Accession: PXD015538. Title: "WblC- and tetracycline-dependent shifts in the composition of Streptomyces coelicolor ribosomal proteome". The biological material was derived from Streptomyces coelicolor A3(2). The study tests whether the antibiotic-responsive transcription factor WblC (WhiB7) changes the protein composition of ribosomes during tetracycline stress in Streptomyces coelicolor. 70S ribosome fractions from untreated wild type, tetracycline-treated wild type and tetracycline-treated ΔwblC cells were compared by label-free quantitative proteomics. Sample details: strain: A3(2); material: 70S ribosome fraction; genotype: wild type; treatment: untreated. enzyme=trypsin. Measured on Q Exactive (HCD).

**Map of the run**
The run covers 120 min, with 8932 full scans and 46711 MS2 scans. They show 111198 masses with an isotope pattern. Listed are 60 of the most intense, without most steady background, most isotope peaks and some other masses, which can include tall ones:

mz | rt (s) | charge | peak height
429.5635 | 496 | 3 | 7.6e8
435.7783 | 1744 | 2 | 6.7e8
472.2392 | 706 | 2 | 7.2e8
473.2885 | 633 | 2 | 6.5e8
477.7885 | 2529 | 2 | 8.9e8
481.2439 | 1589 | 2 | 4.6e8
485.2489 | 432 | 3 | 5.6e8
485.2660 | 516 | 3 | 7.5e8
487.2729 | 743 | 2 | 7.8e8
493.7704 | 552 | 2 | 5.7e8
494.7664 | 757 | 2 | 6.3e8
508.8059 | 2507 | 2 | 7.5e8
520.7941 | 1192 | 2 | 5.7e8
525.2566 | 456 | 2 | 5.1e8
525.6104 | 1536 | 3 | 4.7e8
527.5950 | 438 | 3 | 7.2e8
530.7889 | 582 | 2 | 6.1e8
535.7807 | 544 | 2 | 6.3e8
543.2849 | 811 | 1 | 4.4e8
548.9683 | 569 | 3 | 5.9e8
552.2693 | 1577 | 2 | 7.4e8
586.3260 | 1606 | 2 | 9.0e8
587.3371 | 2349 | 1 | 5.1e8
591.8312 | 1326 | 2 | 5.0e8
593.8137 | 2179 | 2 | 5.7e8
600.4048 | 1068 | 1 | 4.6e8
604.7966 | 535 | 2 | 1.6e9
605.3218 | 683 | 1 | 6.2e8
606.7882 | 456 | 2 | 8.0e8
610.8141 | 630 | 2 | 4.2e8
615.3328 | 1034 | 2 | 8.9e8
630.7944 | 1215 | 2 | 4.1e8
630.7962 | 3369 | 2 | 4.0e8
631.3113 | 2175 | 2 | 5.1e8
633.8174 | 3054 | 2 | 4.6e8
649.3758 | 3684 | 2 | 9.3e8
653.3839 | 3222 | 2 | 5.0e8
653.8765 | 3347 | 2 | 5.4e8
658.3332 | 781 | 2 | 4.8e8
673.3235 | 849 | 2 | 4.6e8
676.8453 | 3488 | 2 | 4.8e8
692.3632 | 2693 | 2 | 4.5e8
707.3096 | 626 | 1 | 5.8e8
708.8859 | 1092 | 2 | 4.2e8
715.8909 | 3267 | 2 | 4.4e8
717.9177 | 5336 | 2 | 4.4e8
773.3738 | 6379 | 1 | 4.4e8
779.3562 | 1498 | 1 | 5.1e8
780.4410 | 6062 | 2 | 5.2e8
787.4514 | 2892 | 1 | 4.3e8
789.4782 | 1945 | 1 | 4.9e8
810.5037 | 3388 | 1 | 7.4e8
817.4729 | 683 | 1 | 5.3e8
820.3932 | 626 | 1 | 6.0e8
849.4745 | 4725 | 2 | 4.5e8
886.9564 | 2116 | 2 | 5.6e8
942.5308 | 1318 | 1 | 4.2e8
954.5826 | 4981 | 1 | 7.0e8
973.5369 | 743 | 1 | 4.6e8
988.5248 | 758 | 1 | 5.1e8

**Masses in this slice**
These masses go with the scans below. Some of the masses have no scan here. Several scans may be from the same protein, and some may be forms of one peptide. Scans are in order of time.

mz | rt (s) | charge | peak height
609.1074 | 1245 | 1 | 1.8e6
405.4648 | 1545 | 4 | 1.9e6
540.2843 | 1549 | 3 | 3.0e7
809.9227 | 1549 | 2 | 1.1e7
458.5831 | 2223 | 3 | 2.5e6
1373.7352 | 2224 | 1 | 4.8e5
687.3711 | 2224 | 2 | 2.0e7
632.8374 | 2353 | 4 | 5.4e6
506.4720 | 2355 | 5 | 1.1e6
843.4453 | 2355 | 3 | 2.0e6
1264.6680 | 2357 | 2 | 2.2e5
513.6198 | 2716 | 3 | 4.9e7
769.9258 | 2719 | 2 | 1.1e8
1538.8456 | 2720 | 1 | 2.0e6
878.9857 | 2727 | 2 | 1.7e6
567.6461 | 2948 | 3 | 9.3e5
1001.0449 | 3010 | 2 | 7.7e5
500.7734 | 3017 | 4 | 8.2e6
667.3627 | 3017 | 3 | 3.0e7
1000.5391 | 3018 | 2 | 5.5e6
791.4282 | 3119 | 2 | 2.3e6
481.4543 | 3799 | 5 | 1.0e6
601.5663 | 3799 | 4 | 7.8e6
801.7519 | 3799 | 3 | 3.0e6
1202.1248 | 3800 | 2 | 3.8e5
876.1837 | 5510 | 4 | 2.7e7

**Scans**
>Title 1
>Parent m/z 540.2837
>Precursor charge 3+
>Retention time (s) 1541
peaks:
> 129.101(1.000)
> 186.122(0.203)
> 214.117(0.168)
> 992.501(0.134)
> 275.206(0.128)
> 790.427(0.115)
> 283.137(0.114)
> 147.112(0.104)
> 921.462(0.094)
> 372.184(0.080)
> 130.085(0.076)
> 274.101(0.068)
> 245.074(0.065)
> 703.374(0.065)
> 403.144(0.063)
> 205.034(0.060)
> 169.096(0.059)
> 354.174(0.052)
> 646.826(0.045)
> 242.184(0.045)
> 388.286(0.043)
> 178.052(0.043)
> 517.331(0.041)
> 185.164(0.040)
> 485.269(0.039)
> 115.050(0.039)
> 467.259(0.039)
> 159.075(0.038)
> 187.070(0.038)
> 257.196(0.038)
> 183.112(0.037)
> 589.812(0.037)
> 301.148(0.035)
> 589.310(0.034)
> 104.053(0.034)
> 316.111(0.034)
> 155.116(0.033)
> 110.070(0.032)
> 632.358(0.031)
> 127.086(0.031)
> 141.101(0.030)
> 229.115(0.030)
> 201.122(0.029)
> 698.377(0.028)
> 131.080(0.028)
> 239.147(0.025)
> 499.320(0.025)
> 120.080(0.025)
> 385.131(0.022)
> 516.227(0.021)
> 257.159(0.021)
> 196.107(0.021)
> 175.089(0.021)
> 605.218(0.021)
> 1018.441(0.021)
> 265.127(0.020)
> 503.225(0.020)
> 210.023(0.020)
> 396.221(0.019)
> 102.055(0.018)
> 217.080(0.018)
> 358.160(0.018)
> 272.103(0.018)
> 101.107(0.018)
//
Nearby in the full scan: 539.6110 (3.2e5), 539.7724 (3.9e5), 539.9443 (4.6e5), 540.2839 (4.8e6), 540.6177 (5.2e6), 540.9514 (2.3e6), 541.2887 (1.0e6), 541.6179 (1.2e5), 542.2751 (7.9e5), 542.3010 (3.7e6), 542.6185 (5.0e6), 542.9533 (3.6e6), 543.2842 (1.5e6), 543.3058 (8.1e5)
Proposed peptide: GGVLDGKAMSADEIKK
Estimated confidence: firm
Source protein: Large ribosomal subunit protein uL10 (rplJ, P41103)
Fragment assignments: y(1) = 147.11, y(2) = 275.21, y(3) = 388.29, y(4) = 517.33, y(5) = 632.36, y(7) = 790.43, y(8) = 921.46, y(9) = 992.50, y(11)^2 = 589.31, y(12)^2 = 646.83, y(13)^2 = 703.37, b(2) = 115.05, b(3) = 214.12, b(8) = 698.38, y(1)-H2O = 129.10, y(1)-NH3 = 130.09, y(2)-H2O = 257.20, y(4)-H2O = 499.32, b(3)-H2O = 196.11, a(3) = 186.12, GKA internal = 257.16, SAD internal = 274.10, DGK internal = 301.15, ADE internal = 316.11, DEI internal = 358.16, DGKA internal = 372.18, SADE internal = 403.14, immonium K = 101.11, immonium E = 102.06, immonium M = 104.05, y(11)^2+i = 589.81

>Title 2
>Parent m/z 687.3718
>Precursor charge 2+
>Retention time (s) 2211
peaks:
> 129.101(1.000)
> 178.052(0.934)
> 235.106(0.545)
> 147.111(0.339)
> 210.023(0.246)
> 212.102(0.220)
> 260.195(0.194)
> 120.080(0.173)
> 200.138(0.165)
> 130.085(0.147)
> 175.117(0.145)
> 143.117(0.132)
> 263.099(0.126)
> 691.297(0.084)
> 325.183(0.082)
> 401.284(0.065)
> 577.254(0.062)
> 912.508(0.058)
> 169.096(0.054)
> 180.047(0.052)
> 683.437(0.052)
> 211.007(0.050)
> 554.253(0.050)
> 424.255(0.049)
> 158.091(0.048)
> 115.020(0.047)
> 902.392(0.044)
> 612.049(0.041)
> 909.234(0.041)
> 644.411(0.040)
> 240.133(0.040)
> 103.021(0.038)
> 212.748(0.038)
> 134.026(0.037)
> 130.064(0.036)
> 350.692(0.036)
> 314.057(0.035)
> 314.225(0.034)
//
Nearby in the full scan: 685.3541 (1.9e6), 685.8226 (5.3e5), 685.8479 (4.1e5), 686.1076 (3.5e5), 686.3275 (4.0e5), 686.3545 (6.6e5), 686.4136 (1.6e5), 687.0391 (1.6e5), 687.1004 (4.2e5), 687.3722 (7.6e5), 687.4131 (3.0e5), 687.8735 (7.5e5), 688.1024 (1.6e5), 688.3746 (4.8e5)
Proposed peptide: DFAKDNPNLVIK
Estimated confidence: firm
Source protein: Large ribosomal subunit protein uL10 (rplJ, P41103)
Fragment assignments: y(1) = 147.11, y(2) = 260.20, y(6) = 683.44, y(8) = 912.51, b(2) = 263.10, b(5) = 577.25, b(6) = 691.30, b(8) = 902.39, y(1)-H2O = 129.10, y(1)-NH3 = 130.09, a(2) = 235.11, PNL internal = 325.18, PNLV internal = 424.26, immonium F = 120.08

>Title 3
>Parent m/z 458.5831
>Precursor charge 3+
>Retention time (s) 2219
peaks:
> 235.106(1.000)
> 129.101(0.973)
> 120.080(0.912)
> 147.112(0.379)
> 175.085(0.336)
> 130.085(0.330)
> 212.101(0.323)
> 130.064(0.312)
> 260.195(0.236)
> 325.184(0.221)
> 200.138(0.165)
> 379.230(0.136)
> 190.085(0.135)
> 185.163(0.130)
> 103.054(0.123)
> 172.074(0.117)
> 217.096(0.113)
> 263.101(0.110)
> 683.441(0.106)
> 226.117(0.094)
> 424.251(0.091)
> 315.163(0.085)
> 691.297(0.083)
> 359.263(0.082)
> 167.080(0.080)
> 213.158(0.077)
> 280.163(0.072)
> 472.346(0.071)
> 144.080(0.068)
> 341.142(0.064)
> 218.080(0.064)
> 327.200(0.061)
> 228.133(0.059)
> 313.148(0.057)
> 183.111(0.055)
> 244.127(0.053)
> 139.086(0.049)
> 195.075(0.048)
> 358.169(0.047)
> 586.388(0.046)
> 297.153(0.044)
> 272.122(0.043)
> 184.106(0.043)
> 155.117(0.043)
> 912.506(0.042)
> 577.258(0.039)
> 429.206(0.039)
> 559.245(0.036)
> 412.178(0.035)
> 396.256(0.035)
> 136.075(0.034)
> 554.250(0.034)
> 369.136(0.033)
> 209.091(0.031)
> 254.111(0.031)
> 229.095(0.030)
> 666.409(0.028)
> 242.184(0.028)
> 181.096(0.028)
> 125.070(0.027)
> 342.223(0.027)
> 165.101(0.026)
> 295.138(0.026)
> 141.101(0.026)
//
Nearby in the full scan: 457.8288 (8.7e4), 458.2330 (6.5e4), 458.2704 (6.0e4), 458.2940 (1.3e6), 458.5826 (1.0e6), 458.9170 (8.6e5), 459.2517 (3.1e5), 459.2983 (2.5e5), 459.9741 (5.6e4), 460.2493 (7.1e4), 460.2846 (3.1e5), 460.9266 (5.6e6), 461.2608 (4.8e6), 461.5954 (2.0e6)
Same neutral mass as scan 2, at another charge and at about the same time. Shared peaks include that scan's b(2), b(5), b(6), y(1), y(2), y(6) and y(8).
Proposed peptide: DFAKDNPNLVIK
Estimated confidence: firm
Source protein: Large ribosomal subunit protein uL10 (rplJ, P41103)
Fragment assignments: y(1) = 147.11, y(2) = 260.20, y(3) = 359.26, y(4) = 472.35, y(5) = 586.39, y(6) = 683.44, y(6)^2 = 342.22, y(8) = 912.51, b(2) = 263.10, b(5) = 577.26, b(6) = 691.30, y(1)-H2O = 129.10, y(1)-NH3 = 130.09, y(2)-H2O = 242.18, y(6)-NH3 = 666.41, b(5)-H2O = 559.25, a(2) = 235.11, NP-CO internal = 184.11, LV-CO internal = 185.16, AK internal = 200.14, NP internal = 212.10, LV internal = 213.16, NL internal = 228.13, KD internal = 244.13, AKD internal = 315.16, PNL internal = 325.18, NLV internal = 327.20, KDN internal = 358.17, PNLV internal = 424.25, AKDN internal = 429.21, immonium F = 120.08

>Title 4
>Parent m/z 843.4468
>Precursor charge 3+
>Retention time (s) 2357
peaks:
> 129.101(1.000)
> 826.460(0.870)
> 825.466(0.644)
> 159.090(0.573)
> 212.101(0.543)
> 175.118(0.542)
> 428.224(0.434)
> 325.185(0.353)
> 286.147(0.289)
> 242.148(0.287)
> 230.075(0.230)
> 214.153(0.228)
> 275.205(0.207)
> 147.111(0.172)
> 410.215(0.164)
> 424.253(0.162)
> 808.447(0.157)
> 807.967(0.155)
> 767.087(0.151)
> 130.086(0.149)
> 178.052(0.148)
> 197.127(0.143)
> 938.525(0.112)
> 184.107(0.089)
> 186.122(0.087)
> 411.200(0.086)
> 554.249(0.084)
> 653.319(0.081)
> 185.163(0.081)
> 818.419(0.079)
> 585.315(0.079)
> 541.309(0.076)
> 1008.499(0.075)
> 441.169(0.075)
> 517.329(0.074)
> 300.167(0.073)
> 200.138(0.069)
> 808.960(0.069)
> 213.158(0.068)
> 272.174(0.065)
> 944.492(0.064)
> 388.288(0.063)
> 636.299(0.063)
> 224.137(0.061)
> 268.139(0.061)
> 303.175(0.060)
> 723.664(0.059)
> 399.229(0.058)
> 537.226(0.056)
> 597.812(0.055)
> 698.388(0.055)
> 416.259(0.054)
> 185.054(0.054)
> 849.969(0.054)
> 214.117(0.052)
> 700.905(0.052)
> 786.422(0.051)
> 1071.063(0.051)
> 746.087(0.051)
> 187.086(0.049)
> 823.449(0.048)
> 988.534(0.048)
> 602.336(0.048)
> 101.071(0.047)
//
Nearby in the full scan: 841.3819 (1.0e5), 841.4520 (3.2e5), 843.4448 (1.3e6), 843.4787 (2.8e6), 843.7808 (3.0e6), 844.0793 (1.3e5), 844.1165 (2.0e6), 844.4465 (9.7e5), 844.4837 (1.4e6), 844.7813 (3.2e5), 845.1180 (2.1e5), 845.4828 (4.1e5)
Against scan 1, this peptide measures about 909.49 Da heavier. The peaks in common include scan 1's y(1), y(2), y(3) and y(4).
Proposed peptide: DNPNLVIKGGVLDGKAM(+15.99)SADEIKK
Estimated confidence: good
Source protein: Large ribosomal subunit protein uL10 (rplJ, P41103)
Fragment assignments: y(1) = 147.11, y(2) = 275.21, y(3) = 388.29, y(4) = 517.33, y(9) = 1008.50, y(22)^3 = 767.09, b(2) = 230.08, b(4) = 441.17, b(5) = 554.25, b(6) = 653.32, y(1)-H2O = 129.10, y(1)-NH3 = 130.09, y(9)-CH4SO = 944.49, b(5)-NH3 = 537.23, b(6)-NH3 = 636.30, b(12)-NH3^2 = 602.34

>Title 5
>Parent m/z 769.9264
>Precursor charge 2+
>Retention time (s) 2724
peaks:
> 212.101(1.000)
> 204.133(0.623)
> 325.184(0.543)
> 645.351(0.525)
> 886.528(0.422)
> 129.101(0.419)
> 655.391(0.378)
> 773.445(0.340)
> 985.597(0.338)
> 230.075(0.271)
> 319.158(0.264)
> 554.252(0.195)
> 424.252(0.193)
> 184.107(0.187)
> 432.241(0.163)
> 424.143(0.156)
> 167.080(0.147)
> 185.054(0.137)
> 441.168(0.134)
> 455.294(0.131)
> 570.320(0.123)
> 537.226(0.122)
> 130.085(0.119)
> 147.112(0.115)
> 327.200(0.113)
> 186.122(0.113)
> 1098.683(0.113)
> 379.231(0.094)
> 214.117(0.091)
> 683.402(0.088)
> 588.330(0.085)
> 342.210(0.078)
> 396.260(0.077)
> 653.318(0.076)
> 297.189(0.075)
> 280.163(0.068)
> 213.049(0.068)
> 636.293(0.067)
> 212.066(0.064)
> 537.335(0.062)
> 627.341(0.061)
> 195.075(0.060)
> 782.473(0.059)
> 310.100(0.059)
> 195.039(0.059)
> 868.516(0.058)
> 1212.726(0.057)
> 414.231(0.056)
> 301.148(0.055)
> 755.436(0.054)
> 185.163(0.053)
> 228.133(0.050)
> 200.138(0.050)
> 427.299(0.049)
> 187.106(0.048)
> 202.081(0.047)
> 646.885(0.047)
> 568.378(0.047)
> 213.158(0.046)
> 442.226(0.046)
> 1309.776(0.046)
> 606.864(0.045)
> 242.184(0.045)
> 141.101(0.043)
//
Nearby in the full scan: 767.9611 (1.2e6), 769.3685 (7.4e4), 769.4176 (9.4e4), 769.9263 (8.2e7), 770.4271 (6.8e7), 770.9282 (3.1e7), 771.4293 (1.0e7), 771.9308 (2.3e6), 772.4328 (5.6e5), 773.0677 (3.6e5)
Against scan 4, this peptide measures about 989.48 Da lighter. Recurring here: that scan's b(2), b(4), b(5), b(6) and y(1).
Proposed peptide: DNPNLVIKGGVLDGK
Estimated confidence: firm
Source protein: Large ribosomal subunit protein uL10 (rplJ, P41103)
Fragment assignments: y(1) = 147.11, y(2) = 204.13, y(3) = 319.16, y(4) = 432.24, y(6) = 588.33, y(7) = 645.35, y(8) = 773.45, y(9) = 886.53, y(10) = 985.60, y(11) = 1098.68, y(12) = 1212.73, y(12)^2 = 606.86, y(13) = 1309.78, y(13)^2 = 655.39, b(2) = 230.08, b(4) = 441.17, b(5) = 554.25, b(6) = 653.32, y(1)-H2O = 129.10, y(1)-NH3 = 130.09, y(2)-H2O = 186.12, y(2)-NH3 = 187.11, y(3)-H2O = 301.15, y(4)-H2O = 414.23, y(6)-H2O = 570.32, y(7)-H2O = 627.34, y(8)-H2O = 755.44, y(9)-H2O = 868.52, b(2)-H2O = 212.07, b(2)-NH3 = 213.05, b(3)-NH3 = 310.10, b(4)-NH3 = 424.14, b(5)-NH3 = 537.23, b(6)-NH3 = 636.29, a(2) = 202.08, NP-CO internal = 184.11, LV-CO internal = 185.16, NL-CO internal = 200.14, NP internal = 212.10, LV internal = 213.16, GGV internal = 214.12, NL internal = 228.13, IK internal = 242.18, PNL internal = 325.18, NLV internal = 327.20, KGGV internal = 342.21, PNLV internal = 424.25, PNLVI internal = 537.34

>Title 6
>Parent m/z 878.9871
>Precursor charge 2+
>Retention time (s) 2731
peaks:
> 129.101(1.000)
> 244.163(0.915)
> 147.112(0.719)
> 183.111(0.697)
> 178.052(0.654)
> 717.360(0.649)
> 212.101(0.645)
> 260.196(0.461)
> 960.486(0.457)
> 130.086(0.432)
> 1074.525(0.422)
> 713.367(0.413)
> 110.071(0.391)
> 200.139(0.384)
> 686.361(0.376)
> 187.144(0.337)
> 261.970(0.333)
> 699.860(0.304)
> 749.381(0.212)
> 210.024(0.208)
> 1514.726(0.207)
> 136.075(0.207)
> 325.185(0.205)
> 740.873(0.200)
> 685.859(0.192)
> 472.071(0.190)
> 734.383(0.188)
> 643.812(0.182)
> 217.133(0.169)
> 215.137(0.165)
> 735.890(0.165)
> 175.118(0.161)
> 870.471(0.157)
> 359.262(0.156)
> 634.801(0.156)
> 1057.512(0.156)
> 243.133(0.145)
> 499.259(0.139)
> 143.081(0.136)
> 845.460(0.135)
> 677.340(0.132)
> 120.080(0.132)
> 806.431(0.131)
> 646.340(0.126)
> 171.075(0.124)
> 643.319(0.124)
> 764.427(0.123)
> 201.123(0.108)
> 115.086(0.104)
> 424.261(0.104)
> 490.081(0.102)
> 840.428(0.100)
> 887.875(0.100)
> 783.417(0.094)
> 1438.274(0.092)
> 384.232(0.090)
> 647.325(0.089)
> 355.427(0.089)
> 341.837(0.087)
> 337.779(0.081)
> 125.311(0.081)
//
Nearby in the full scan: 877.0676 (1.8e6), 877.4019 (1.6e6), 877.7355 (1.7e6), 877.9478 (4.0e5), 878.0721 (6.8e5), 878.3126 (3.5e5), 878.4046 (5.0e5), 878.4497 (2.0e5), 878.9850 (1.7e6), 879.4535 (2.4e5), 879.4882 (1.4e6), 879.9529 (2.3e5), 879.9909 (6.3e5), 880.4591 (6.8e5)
Relative to scan 2, this peptide measures about 383.23 Da heavier. Shared peaks include scan 2's y(1) and y(2). Moved by the same mass: that scan's b(5) to 960.49 (b(8) here), b(6) to 1074.53 (b(9) here).
Proposed peptide: (+57.02)-GLRDFAKDNPNLVIK
Estimated confidence: tentative
Source protein: Large ribosomal subunit protein uL10 (rplJ, P41103), if the peptide is right
Fragment assignments: y(1) = 147.11, y(2) = 260.20, y(3) = 359.26, b(3) = 384.23, b(4) = 499.26, b(6) = 717.36, b(7) = 845.46, b(8) = 960.49, b(9) = 1074.53, b(11)^2 = 643.32, b(12)^2 = 699.86, b(13)^2 = 749.38, y(1)-H2O = 129.10, y(1)-NH3 = 130.09, b(9)-NH3 = 1057.51, b(11)-NH3^2 = 634.80, b(13)-NH3^2 = 740.87, a(2) = 200.14, precursor-NH3^2 = 870.47, PNL internal = 325.19, immonium F = 120.08

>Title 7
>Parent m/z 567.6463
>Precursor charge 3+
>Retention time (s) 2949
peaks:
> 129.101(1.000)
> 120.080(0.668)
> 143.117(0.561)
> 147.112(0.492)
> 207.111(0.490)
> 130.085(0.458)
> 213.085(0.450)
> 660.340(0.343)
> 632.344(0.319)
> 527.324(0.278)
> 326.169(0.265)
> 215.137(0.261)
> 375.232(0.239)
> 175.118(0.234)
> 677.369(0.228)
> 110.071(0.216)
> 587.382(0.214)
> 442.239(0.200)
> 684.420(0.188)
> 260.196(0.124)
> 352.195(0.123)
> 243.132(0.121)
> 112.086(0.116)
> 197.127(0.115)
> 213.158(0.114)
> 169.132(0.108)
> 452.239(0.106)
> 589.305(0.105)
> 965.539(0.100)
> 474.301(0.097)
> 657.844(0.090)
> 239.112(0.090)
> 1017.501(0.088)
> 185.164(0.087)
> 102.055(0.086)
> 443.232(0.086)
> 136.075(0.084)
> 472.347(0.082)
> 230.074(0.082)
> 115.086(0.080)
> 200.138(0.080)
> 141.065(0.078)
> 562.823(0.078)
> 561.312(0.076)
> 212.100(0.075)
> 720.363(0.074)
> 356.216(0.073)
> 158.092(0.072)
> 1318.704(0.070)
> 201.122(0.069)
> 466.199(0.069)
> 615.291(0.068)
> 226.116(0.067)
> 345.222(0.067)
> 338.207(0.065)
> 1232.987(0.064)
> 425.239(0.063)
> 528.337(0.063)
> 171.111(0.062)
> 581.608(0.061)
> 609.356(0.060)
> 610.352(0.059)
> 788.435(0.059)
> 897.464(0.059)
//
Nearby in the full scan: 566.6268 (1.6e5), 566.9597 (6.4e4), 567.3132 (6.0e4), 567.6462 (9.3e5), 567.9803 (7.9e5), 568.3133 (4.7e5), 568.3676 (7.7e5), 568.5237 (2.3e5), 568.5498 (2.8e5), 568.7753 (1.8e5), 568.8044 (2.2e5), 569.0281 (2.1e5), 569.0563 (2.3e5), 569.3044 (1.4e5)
Against scan 3, the neutral mass is about 327.19 Da heavier. The peaks in common include that scan's y(1), y(2) and y(4).
Proposed peptide: GLRDFAKDNPN(+0.98)LVIK
Estimated confidence: firm
Source protein: Large ribosomal subunit protein uL10 (rplJ, P41103)
Fragment assignments: y(1) = 147.11, y(2) = 260.20, y(4) = 472.35, y(5) = 587.38, y(6) = 684.42, b(2) = 171.11, b(4) = 442.24, b(5) = 589.31, b(6) = 660.34, b(7) = 788.44, b(8)^2 = 452.24, b(9) = 1017.50, b(11)^2 = 615.29, y(1)-H2O = 129.10, y(1)-NH3 = 130.09, b(8)-H2O^2 = 443.23, a(2) = 143.12, a(5) = 561.31, a(6) = 632.34, PN(+0.98)L internal = 326.17, PN(+0.98)LV internal = 425.24, immonium R-NH3 = 112.09, immonium F = 120.08

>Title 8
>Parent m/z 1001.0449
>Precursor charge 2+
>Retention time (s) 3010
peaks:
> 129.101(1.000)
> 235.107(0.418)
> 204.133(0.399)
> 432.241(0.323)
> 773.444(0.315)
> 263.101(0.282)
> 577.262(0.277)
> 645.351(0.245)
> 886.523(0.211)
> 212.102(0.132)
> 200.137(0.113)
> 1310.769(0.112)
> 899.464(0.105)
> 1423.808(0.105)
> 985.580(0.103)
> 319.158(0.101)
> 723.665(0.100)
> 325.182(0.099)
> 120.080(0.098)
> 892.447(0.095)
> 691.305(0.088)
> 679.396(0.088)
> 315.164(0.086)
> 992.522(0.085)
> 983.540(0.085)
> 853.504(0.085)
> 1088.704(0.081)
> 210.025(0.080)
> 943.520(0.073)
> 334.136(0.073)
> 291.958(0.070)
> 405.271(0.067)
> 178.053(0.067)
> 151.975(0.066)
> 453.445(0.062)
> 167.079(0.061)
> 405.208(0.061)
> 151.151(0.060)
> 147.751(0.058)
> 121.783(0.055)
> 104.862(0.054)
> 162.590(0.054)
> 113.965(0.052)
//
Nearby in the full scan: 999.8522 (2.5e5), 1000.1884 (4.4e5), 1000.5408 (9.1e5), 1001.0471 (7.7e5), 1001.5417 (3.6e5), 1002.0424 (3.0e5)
Proposed peptide: DFAKDNPNLVIKGGVLDGK picked at isotope +1
Estimated confidence: good
Close rivals: DFAKDNPN(+0.98)LVIKGGVLDGK, speculative
Deamidation and a 13C precursor both add about 1 Da.
Source protein: Large ribosomal subunit protein uL10 (rplJ, P41103)
Fragment assignments (first sequence): y(2) = 204.13, y(3) = 319.16, y(4) = 432.24, y(7) = 645.35, y(8) = 773.44, y(9) = 886.52, y(14) = 1423.81, b(2) = 263.10, b(3) = 334.14, b(5) = 577.26, b(6) = 691.31, y(1)-H2O = 129.10, a(2) = 235.11, AK internal = 200.14, NP internal = 212.10, AKD internal = 315.16, PNL internal = 325.18, immonium F = 120.08

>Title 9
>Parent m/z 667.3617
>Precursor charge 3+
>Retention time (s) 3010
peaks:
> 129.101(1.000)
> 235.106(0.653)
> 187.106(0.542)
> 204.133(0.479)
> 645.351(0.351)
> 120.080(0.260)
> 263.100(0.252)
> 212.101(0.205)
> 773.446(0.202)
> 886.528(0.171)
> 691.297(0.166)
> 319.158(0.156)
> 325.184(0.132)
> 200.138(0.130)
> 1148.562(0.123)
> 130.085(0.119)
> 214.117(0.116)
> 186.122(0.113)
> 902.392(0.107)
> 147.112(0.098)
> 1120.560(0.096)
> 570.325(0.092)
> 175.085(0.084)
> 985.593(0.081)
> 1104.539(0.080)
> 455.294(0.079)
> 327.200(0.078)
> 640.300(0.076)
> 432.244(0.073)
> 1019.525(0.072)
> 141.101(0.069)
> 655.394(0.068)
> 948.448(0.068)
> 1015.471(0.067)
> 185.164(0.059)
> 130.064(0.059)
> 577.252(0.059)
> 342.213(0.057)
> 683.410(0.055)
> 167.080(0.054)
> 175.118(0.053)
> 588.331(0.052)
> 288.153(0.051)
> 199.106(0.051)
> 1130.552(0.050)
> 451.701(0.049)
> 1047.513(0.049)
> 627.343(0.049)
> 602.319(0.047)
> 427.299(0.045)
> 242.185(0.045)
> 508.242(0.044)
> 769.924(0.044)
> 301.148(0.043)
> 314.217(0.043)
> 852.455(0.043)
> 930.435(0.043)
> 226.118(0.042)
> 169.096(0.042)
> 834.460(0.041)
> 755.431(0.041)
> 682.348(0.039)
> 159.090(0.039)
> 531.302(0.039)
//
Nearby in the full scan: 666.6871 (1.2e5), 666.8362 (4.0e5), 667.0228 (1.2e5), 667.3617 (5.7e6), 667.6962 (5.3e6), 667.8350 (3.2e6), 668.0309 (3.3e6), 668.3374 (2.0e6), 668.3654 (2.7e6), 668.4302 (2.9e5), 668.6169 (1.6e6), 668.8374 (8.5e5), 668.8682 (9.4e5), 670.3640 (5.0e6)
Compared with scan 5, this peptide measures about 461.23 Da heavier. Shared peaks include scan 5's y(3), y(4), y(6), y(7), y(8), y(9), y(10) and y(13)^2. Moved by the same mass: scan 5's b(2) to 691.30 (b(6) here), b(4) to 902.39 (b(8) here), b(5) to 1015.47 (b(9) here).
Proposed peptide: DFAKDNPNLVIKGGVLDGK
Estimated confidence: firm
Source protein: Large ribosomal subunit protein uL10 (rplJ, P41103)
Fragment assignments: y(1) = 147.11, y(2) = 204.13, y(3) = 319.16, y(4) = 432.24, y(6) = 588.33, y(7) = 645.35, y(8) = 773.45, y(9) = 886.53, y(10) = 985.59, y(13)^2 = 655.39, y(15)^2 = 769.92, b(2) = 263.10, b(5) = 577.25, b(6) = 691.30, b(8) = 902.39, b(8)^2 = 451.70, b(9) = 1015.47, b(9)^2 = 508.24, y(1)-H2O = 129.10, y(1)-NH3 = 130.09, y(2)-H2O = 186.12, y(2)-NH3 = 187.11, y(3)-H2O = 301.15, y(6)-H2O = 570.33, y(7)-H2O = 627.34, y(8)-H2O = 755.43, a(2) = 235.11, AK internal = 200.14, NP internal = 212.10, GGV internal = 214.12, IK internal = 242.19, PNL internal = 325.18, NLV internal = 327.20, KGGV internal = 342.21, immonium F = 120.08

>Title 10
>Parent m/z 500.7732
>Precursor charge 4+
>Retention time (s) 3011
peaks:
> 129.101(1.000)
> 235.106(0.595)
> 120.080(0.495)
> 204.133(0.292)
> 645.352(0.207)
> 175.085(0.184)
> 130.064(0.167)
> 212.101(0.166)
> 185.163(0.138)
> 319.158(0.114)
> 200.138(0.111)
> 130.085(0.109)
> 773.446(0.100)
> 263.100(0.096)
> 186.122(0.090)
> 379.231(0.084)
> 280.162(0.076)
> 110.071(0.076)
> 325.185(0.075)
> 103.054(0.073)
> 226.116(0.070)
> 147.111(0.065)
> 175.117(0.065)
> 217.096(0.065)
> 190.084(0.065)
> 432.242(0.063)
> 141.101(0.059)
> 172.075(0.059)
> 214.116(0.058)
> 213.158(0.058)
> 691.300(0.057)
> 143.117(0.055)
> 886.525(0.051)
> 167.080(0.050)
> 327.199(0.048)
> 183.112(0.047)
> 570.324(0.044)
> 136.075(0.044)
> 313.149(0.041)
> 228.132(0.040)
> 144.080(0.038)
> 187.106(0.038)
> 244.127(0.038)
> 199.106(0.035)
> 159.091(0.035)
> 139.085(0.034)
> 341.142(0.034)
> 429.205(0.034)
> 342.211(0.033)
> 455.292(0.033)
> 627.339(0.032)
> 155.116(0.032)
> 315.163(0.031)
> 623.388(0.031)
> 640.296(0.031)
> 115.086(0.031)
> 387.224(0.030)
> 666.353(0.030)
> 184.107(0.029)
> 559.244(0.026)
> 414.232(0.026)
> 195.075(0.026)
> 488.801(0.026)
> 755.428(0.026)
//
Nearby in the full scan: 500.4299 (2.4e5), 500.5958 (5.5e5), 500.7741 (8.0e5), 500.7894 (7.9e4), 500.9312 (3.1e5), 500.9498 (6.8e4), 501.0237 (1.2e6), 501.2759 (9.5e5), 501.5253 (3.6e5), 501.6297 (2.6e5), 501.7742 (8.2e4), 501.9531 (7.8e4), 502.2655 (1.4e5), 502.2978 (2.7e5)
Same neutral mass as scan 9, at another charge and at about the same time. Shared peaks include that scan's b(6), y(1), y(2), y(3), y(4), y(7), y(8) and y(9).
Proposed peptide: DFAKDNPNLVIKGGVLDGK
Estimated confidence: firm
Source protein: Large ribosomal subunit protein uL10 (rplJ, P41103)
Fragment assignments: y(1) = 147.11, y(2) = 204.13, y(3) = 319.16, y(4) = 432.24, y(7) = 645.35, y(8) = 773.45, y(8)^2 = 387.22, y(9) = 886.53, b(2) = 263.10, b(6) = 691.30, y(1)-H2O = 129.10, y(1)-NH3 = 130.09, y(2)-H2O = 186.12, y(2)-NH3 = 187.11, y(4)-H2O = 414.23, y(6)-H2O = 570.32, y(7)-H2O = 627.34, y(8)-H2O = 755.43, b(5)-H2O = 559.24, a(2) = 235.11, NP-CO internal = 184.11, LV-CO internal = 185.16, AK internal = 200.14, NP internal = 212.10, LV internal = 213.16, GGV internal = 214.12, NL internal = 228.13, KD internal = 244.13, AKD internal = 315.16, PNL internal = 325.19, NLV internal = 327.20, KGGV internal = 342.21, AKDN internal = 429.21, immonium F = 120.08

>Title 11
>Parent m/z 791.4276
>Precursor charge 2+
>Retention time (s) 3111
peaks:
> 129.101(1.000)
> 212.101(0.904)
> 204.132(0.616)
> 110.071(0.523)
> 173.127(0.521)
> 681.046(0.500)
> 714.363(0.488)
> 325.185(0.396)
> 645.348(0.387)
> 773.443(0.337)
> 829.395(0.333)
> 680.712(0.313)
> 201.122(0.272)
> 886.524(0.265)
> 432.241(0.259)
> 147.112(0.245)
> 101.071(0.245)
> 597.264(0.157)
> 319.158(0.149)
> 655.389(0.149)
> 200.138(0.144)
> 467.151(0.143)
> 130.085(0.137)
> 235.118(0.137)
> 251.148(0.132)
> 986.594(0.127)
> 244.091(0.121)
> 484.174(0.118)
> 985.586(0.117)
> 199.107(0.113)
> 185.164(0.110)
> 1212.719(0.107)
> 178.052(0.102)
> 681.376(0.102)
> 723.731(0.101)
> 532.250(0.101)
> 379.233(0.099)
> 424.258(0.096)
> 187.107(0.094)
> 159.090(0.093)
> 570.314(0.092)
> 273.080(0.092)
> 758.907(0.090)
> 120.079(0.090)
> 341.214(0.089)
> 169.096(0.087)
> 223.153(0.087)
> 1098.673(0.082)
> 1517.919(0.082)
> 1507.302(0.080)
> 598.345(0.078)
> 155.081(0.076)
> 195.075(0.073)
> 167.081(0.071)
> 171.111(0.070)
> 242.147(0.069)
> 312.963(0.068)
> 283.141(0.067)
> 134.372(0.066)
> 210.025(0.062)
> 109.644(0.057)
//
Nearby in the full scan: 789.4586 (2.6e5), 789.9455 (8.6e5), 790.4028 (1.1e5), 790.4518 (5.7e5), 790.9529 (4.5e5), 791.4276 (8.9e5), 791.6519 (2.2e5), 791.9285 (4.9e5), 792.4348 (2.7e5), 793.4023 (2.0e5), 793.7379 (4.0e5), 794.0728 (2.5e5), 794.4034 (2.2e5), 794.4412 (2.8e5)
Against scan 5, this peptide measures about 43.00 Da heavier. Recurring here: scan 5's y(4), y(7), y(8), y(9), y(10), y(11), y(12) and y(13)^2. Shifted by that mass: scan 5's b(2) to 273.08, b(4) to 484.17.
Proposed peptide: (+43.01)-DNPNLVIKGGVLDGK
Estimated confidence: good
Source protein: Large ribosomal subunit protein uL10 (rplJ, P41103)
Fragment assignments: y(1) = 147.11, y(2) = 204.13, y(3) = 319.16, y(4) = 432.24, y(7) = 645.35, y(8) = 773.44, y(9) = 886.52, y(10) = 985.59, y(11) = 1098.67, y(12) = 1212.72, y(13)^2 = 655.39, b(2) = 273.08, b(4) = 484.17, y(1)-H2O = 129.10, y(1)-NH3 = 130.09, y(2)-NH3 = 187.11, y(6)-H2O = 570.31, y(12)-NH3^2 = 598.35, b(4)-NH3 = 467.15, PNL internal = 325.19, y(10)+i = 986.59

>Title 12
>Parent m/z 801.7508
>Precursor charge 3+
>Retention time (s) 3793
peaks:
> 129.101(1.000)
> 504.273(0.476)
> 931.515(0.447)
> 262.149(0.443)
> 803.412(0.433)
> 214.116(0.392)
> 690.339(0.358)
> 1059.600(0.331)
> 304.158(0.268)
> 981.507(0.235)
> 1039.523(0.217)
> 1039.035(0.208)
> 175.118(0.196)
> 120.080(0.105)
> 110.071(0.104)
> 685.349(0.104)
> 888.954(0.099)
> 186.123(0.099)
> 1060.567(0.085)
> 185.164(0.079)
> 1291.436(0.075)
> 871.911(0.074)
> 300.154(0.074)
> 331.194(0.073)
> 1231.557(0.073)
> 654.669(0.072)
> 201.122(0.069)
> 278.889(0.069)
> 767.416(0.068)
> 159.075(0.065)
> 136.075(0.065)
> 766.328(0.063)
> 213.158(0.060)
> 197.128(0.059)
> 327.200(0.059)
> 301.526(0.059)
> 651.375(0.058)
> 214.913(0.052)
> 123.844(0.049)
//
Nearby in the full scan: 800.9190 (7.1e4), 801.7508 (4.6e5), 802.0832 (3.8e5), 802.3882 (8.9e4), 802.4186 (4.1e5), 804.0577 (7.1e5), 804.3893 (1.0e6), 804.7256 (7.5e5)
Against scan 1, the neutral mass is about 784.40 Da heavier. Recurring here: scan 1's b(3). Moved by the same mass, divided by the ion's charge: scan 1's y(1) to 931.52 (y(8) here), y(2) to 1059.60 (y(9) here), y(11)^2 to 981.51 (y(18)^2 here), y(12)^2 to 1039.04 (y(19)^2 here).
Proposed peptide: GGVLDGKAMSADEIKKLADLESR
Estimated confidence: firm
Source protein: Large ribosomal subunit protein uL10 (rplJ, P41103)
Fragment assignments: y(1) = 175.12, y(2) = 262.15, y(4) = 504.27, y(6) = 690.34, y(7) = 803.41, y(8) = 931.52, y(9) = 1059.60, y(11)^2 = 651.38, y(16)^2 = 888.95, y(18)^2 = 981.51, y(19)^2 = 1039.04, b(3) = 214.12, b(4) = 327.20, b(13) = 1231.56, a(3) = 186.12, SA internal = 159.08, VL-CO internal = 185.16, VL internal = 213.16, LAD internal = 300.15

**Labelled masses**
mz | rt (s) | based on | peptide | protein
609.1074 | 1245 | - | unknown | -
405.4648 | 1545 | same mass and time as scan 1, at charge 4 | GGVLDGKAMSADEIKK | rplJ
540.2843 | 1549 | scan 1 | GGVLDGKAMSADEIKK | rplJ
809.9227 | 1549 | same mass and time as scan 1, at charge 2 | GGVLDGKAMSADEIKK | rplJ
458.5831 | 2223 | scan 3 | DFAKDNPNLVIK | rplJ
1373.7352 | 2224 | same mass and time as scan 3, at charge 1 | DFAKDNPNLVIK | rplJ
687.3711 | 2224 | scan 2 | DFAKDNPNLVIK | rplJ
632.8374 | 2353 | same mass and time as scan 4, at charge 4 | DNPNLVIKGGVLDGKAM(+15.99)SADEIKK | rplJ
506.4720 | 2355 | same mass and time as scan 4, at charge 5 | DNPNLVIKGGVLDGKAM(+15.99)SADEIKK | rplJ
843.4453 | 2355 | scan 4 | DNPNLVIKGGVLDGKAM(+15.99)SADEIKK | rplJ
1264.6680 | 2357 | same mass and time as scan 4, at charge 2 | DNPNLVIKGGVLDGKAM(+15.99)SADEIKK | rplJ
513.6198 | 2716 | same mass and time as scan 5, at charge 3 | DNPNLVIKGGVLDGK | rplJ
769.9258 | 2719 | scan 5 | DNPNLVIKGGVLDGK | rplJ
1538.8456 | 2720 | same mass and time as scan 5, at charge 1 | DNPNLVIKGGVLDGK | rplJ
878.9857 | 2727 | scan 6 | (+57.02)-GLRDFAKDNPNLVIK (uncertain) | rplJ, if the peptide is right
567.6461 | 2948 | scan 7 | GLRDFAKDNPN(+0.98)LVIK | rplJ
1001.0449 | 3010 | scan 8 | DFAKDNPNLVIKGGVLDGK picked at isotope +1 | rplJ
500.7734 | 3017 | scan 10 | DFAKDNPNLVIKGGVLDGK | rplJ
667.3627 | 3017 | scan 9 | DFAKDNPNLVIKGGVLDGK | rplJ
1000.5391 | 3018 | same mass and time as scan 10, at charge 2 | DFAKDNPNLVIKGGVLDGK | rplJ
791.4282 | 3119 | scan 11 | (+43.01)-DNPNLVIKGGVLDGK | rplJ
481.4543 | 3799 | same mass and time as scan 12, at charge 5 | GGVLDGKAMSADEIKKLADLESR | rplJ
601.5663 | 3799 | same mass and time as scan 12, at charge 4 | GGVLDGKAMSADEIKKLADLESR | rplJ
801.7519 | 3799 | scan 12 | GGVLDGKAMSADEIKKLADLESR | rplJ
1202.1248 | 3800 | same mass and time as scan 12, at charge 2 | GGVLDGKAMSADEIKKLADLESR | rplJ
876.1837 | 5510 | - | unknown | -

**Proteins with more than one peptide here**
- Scans 1, 2, 3, 4, 5, 7, 8, 9, 10, 11 and 12: 7 peptides of Large ribosomal subunit protein uL10 (rplJ, P41103). These scans cover residues 92-129 of its 176 residues. Scan 6 may belong here too.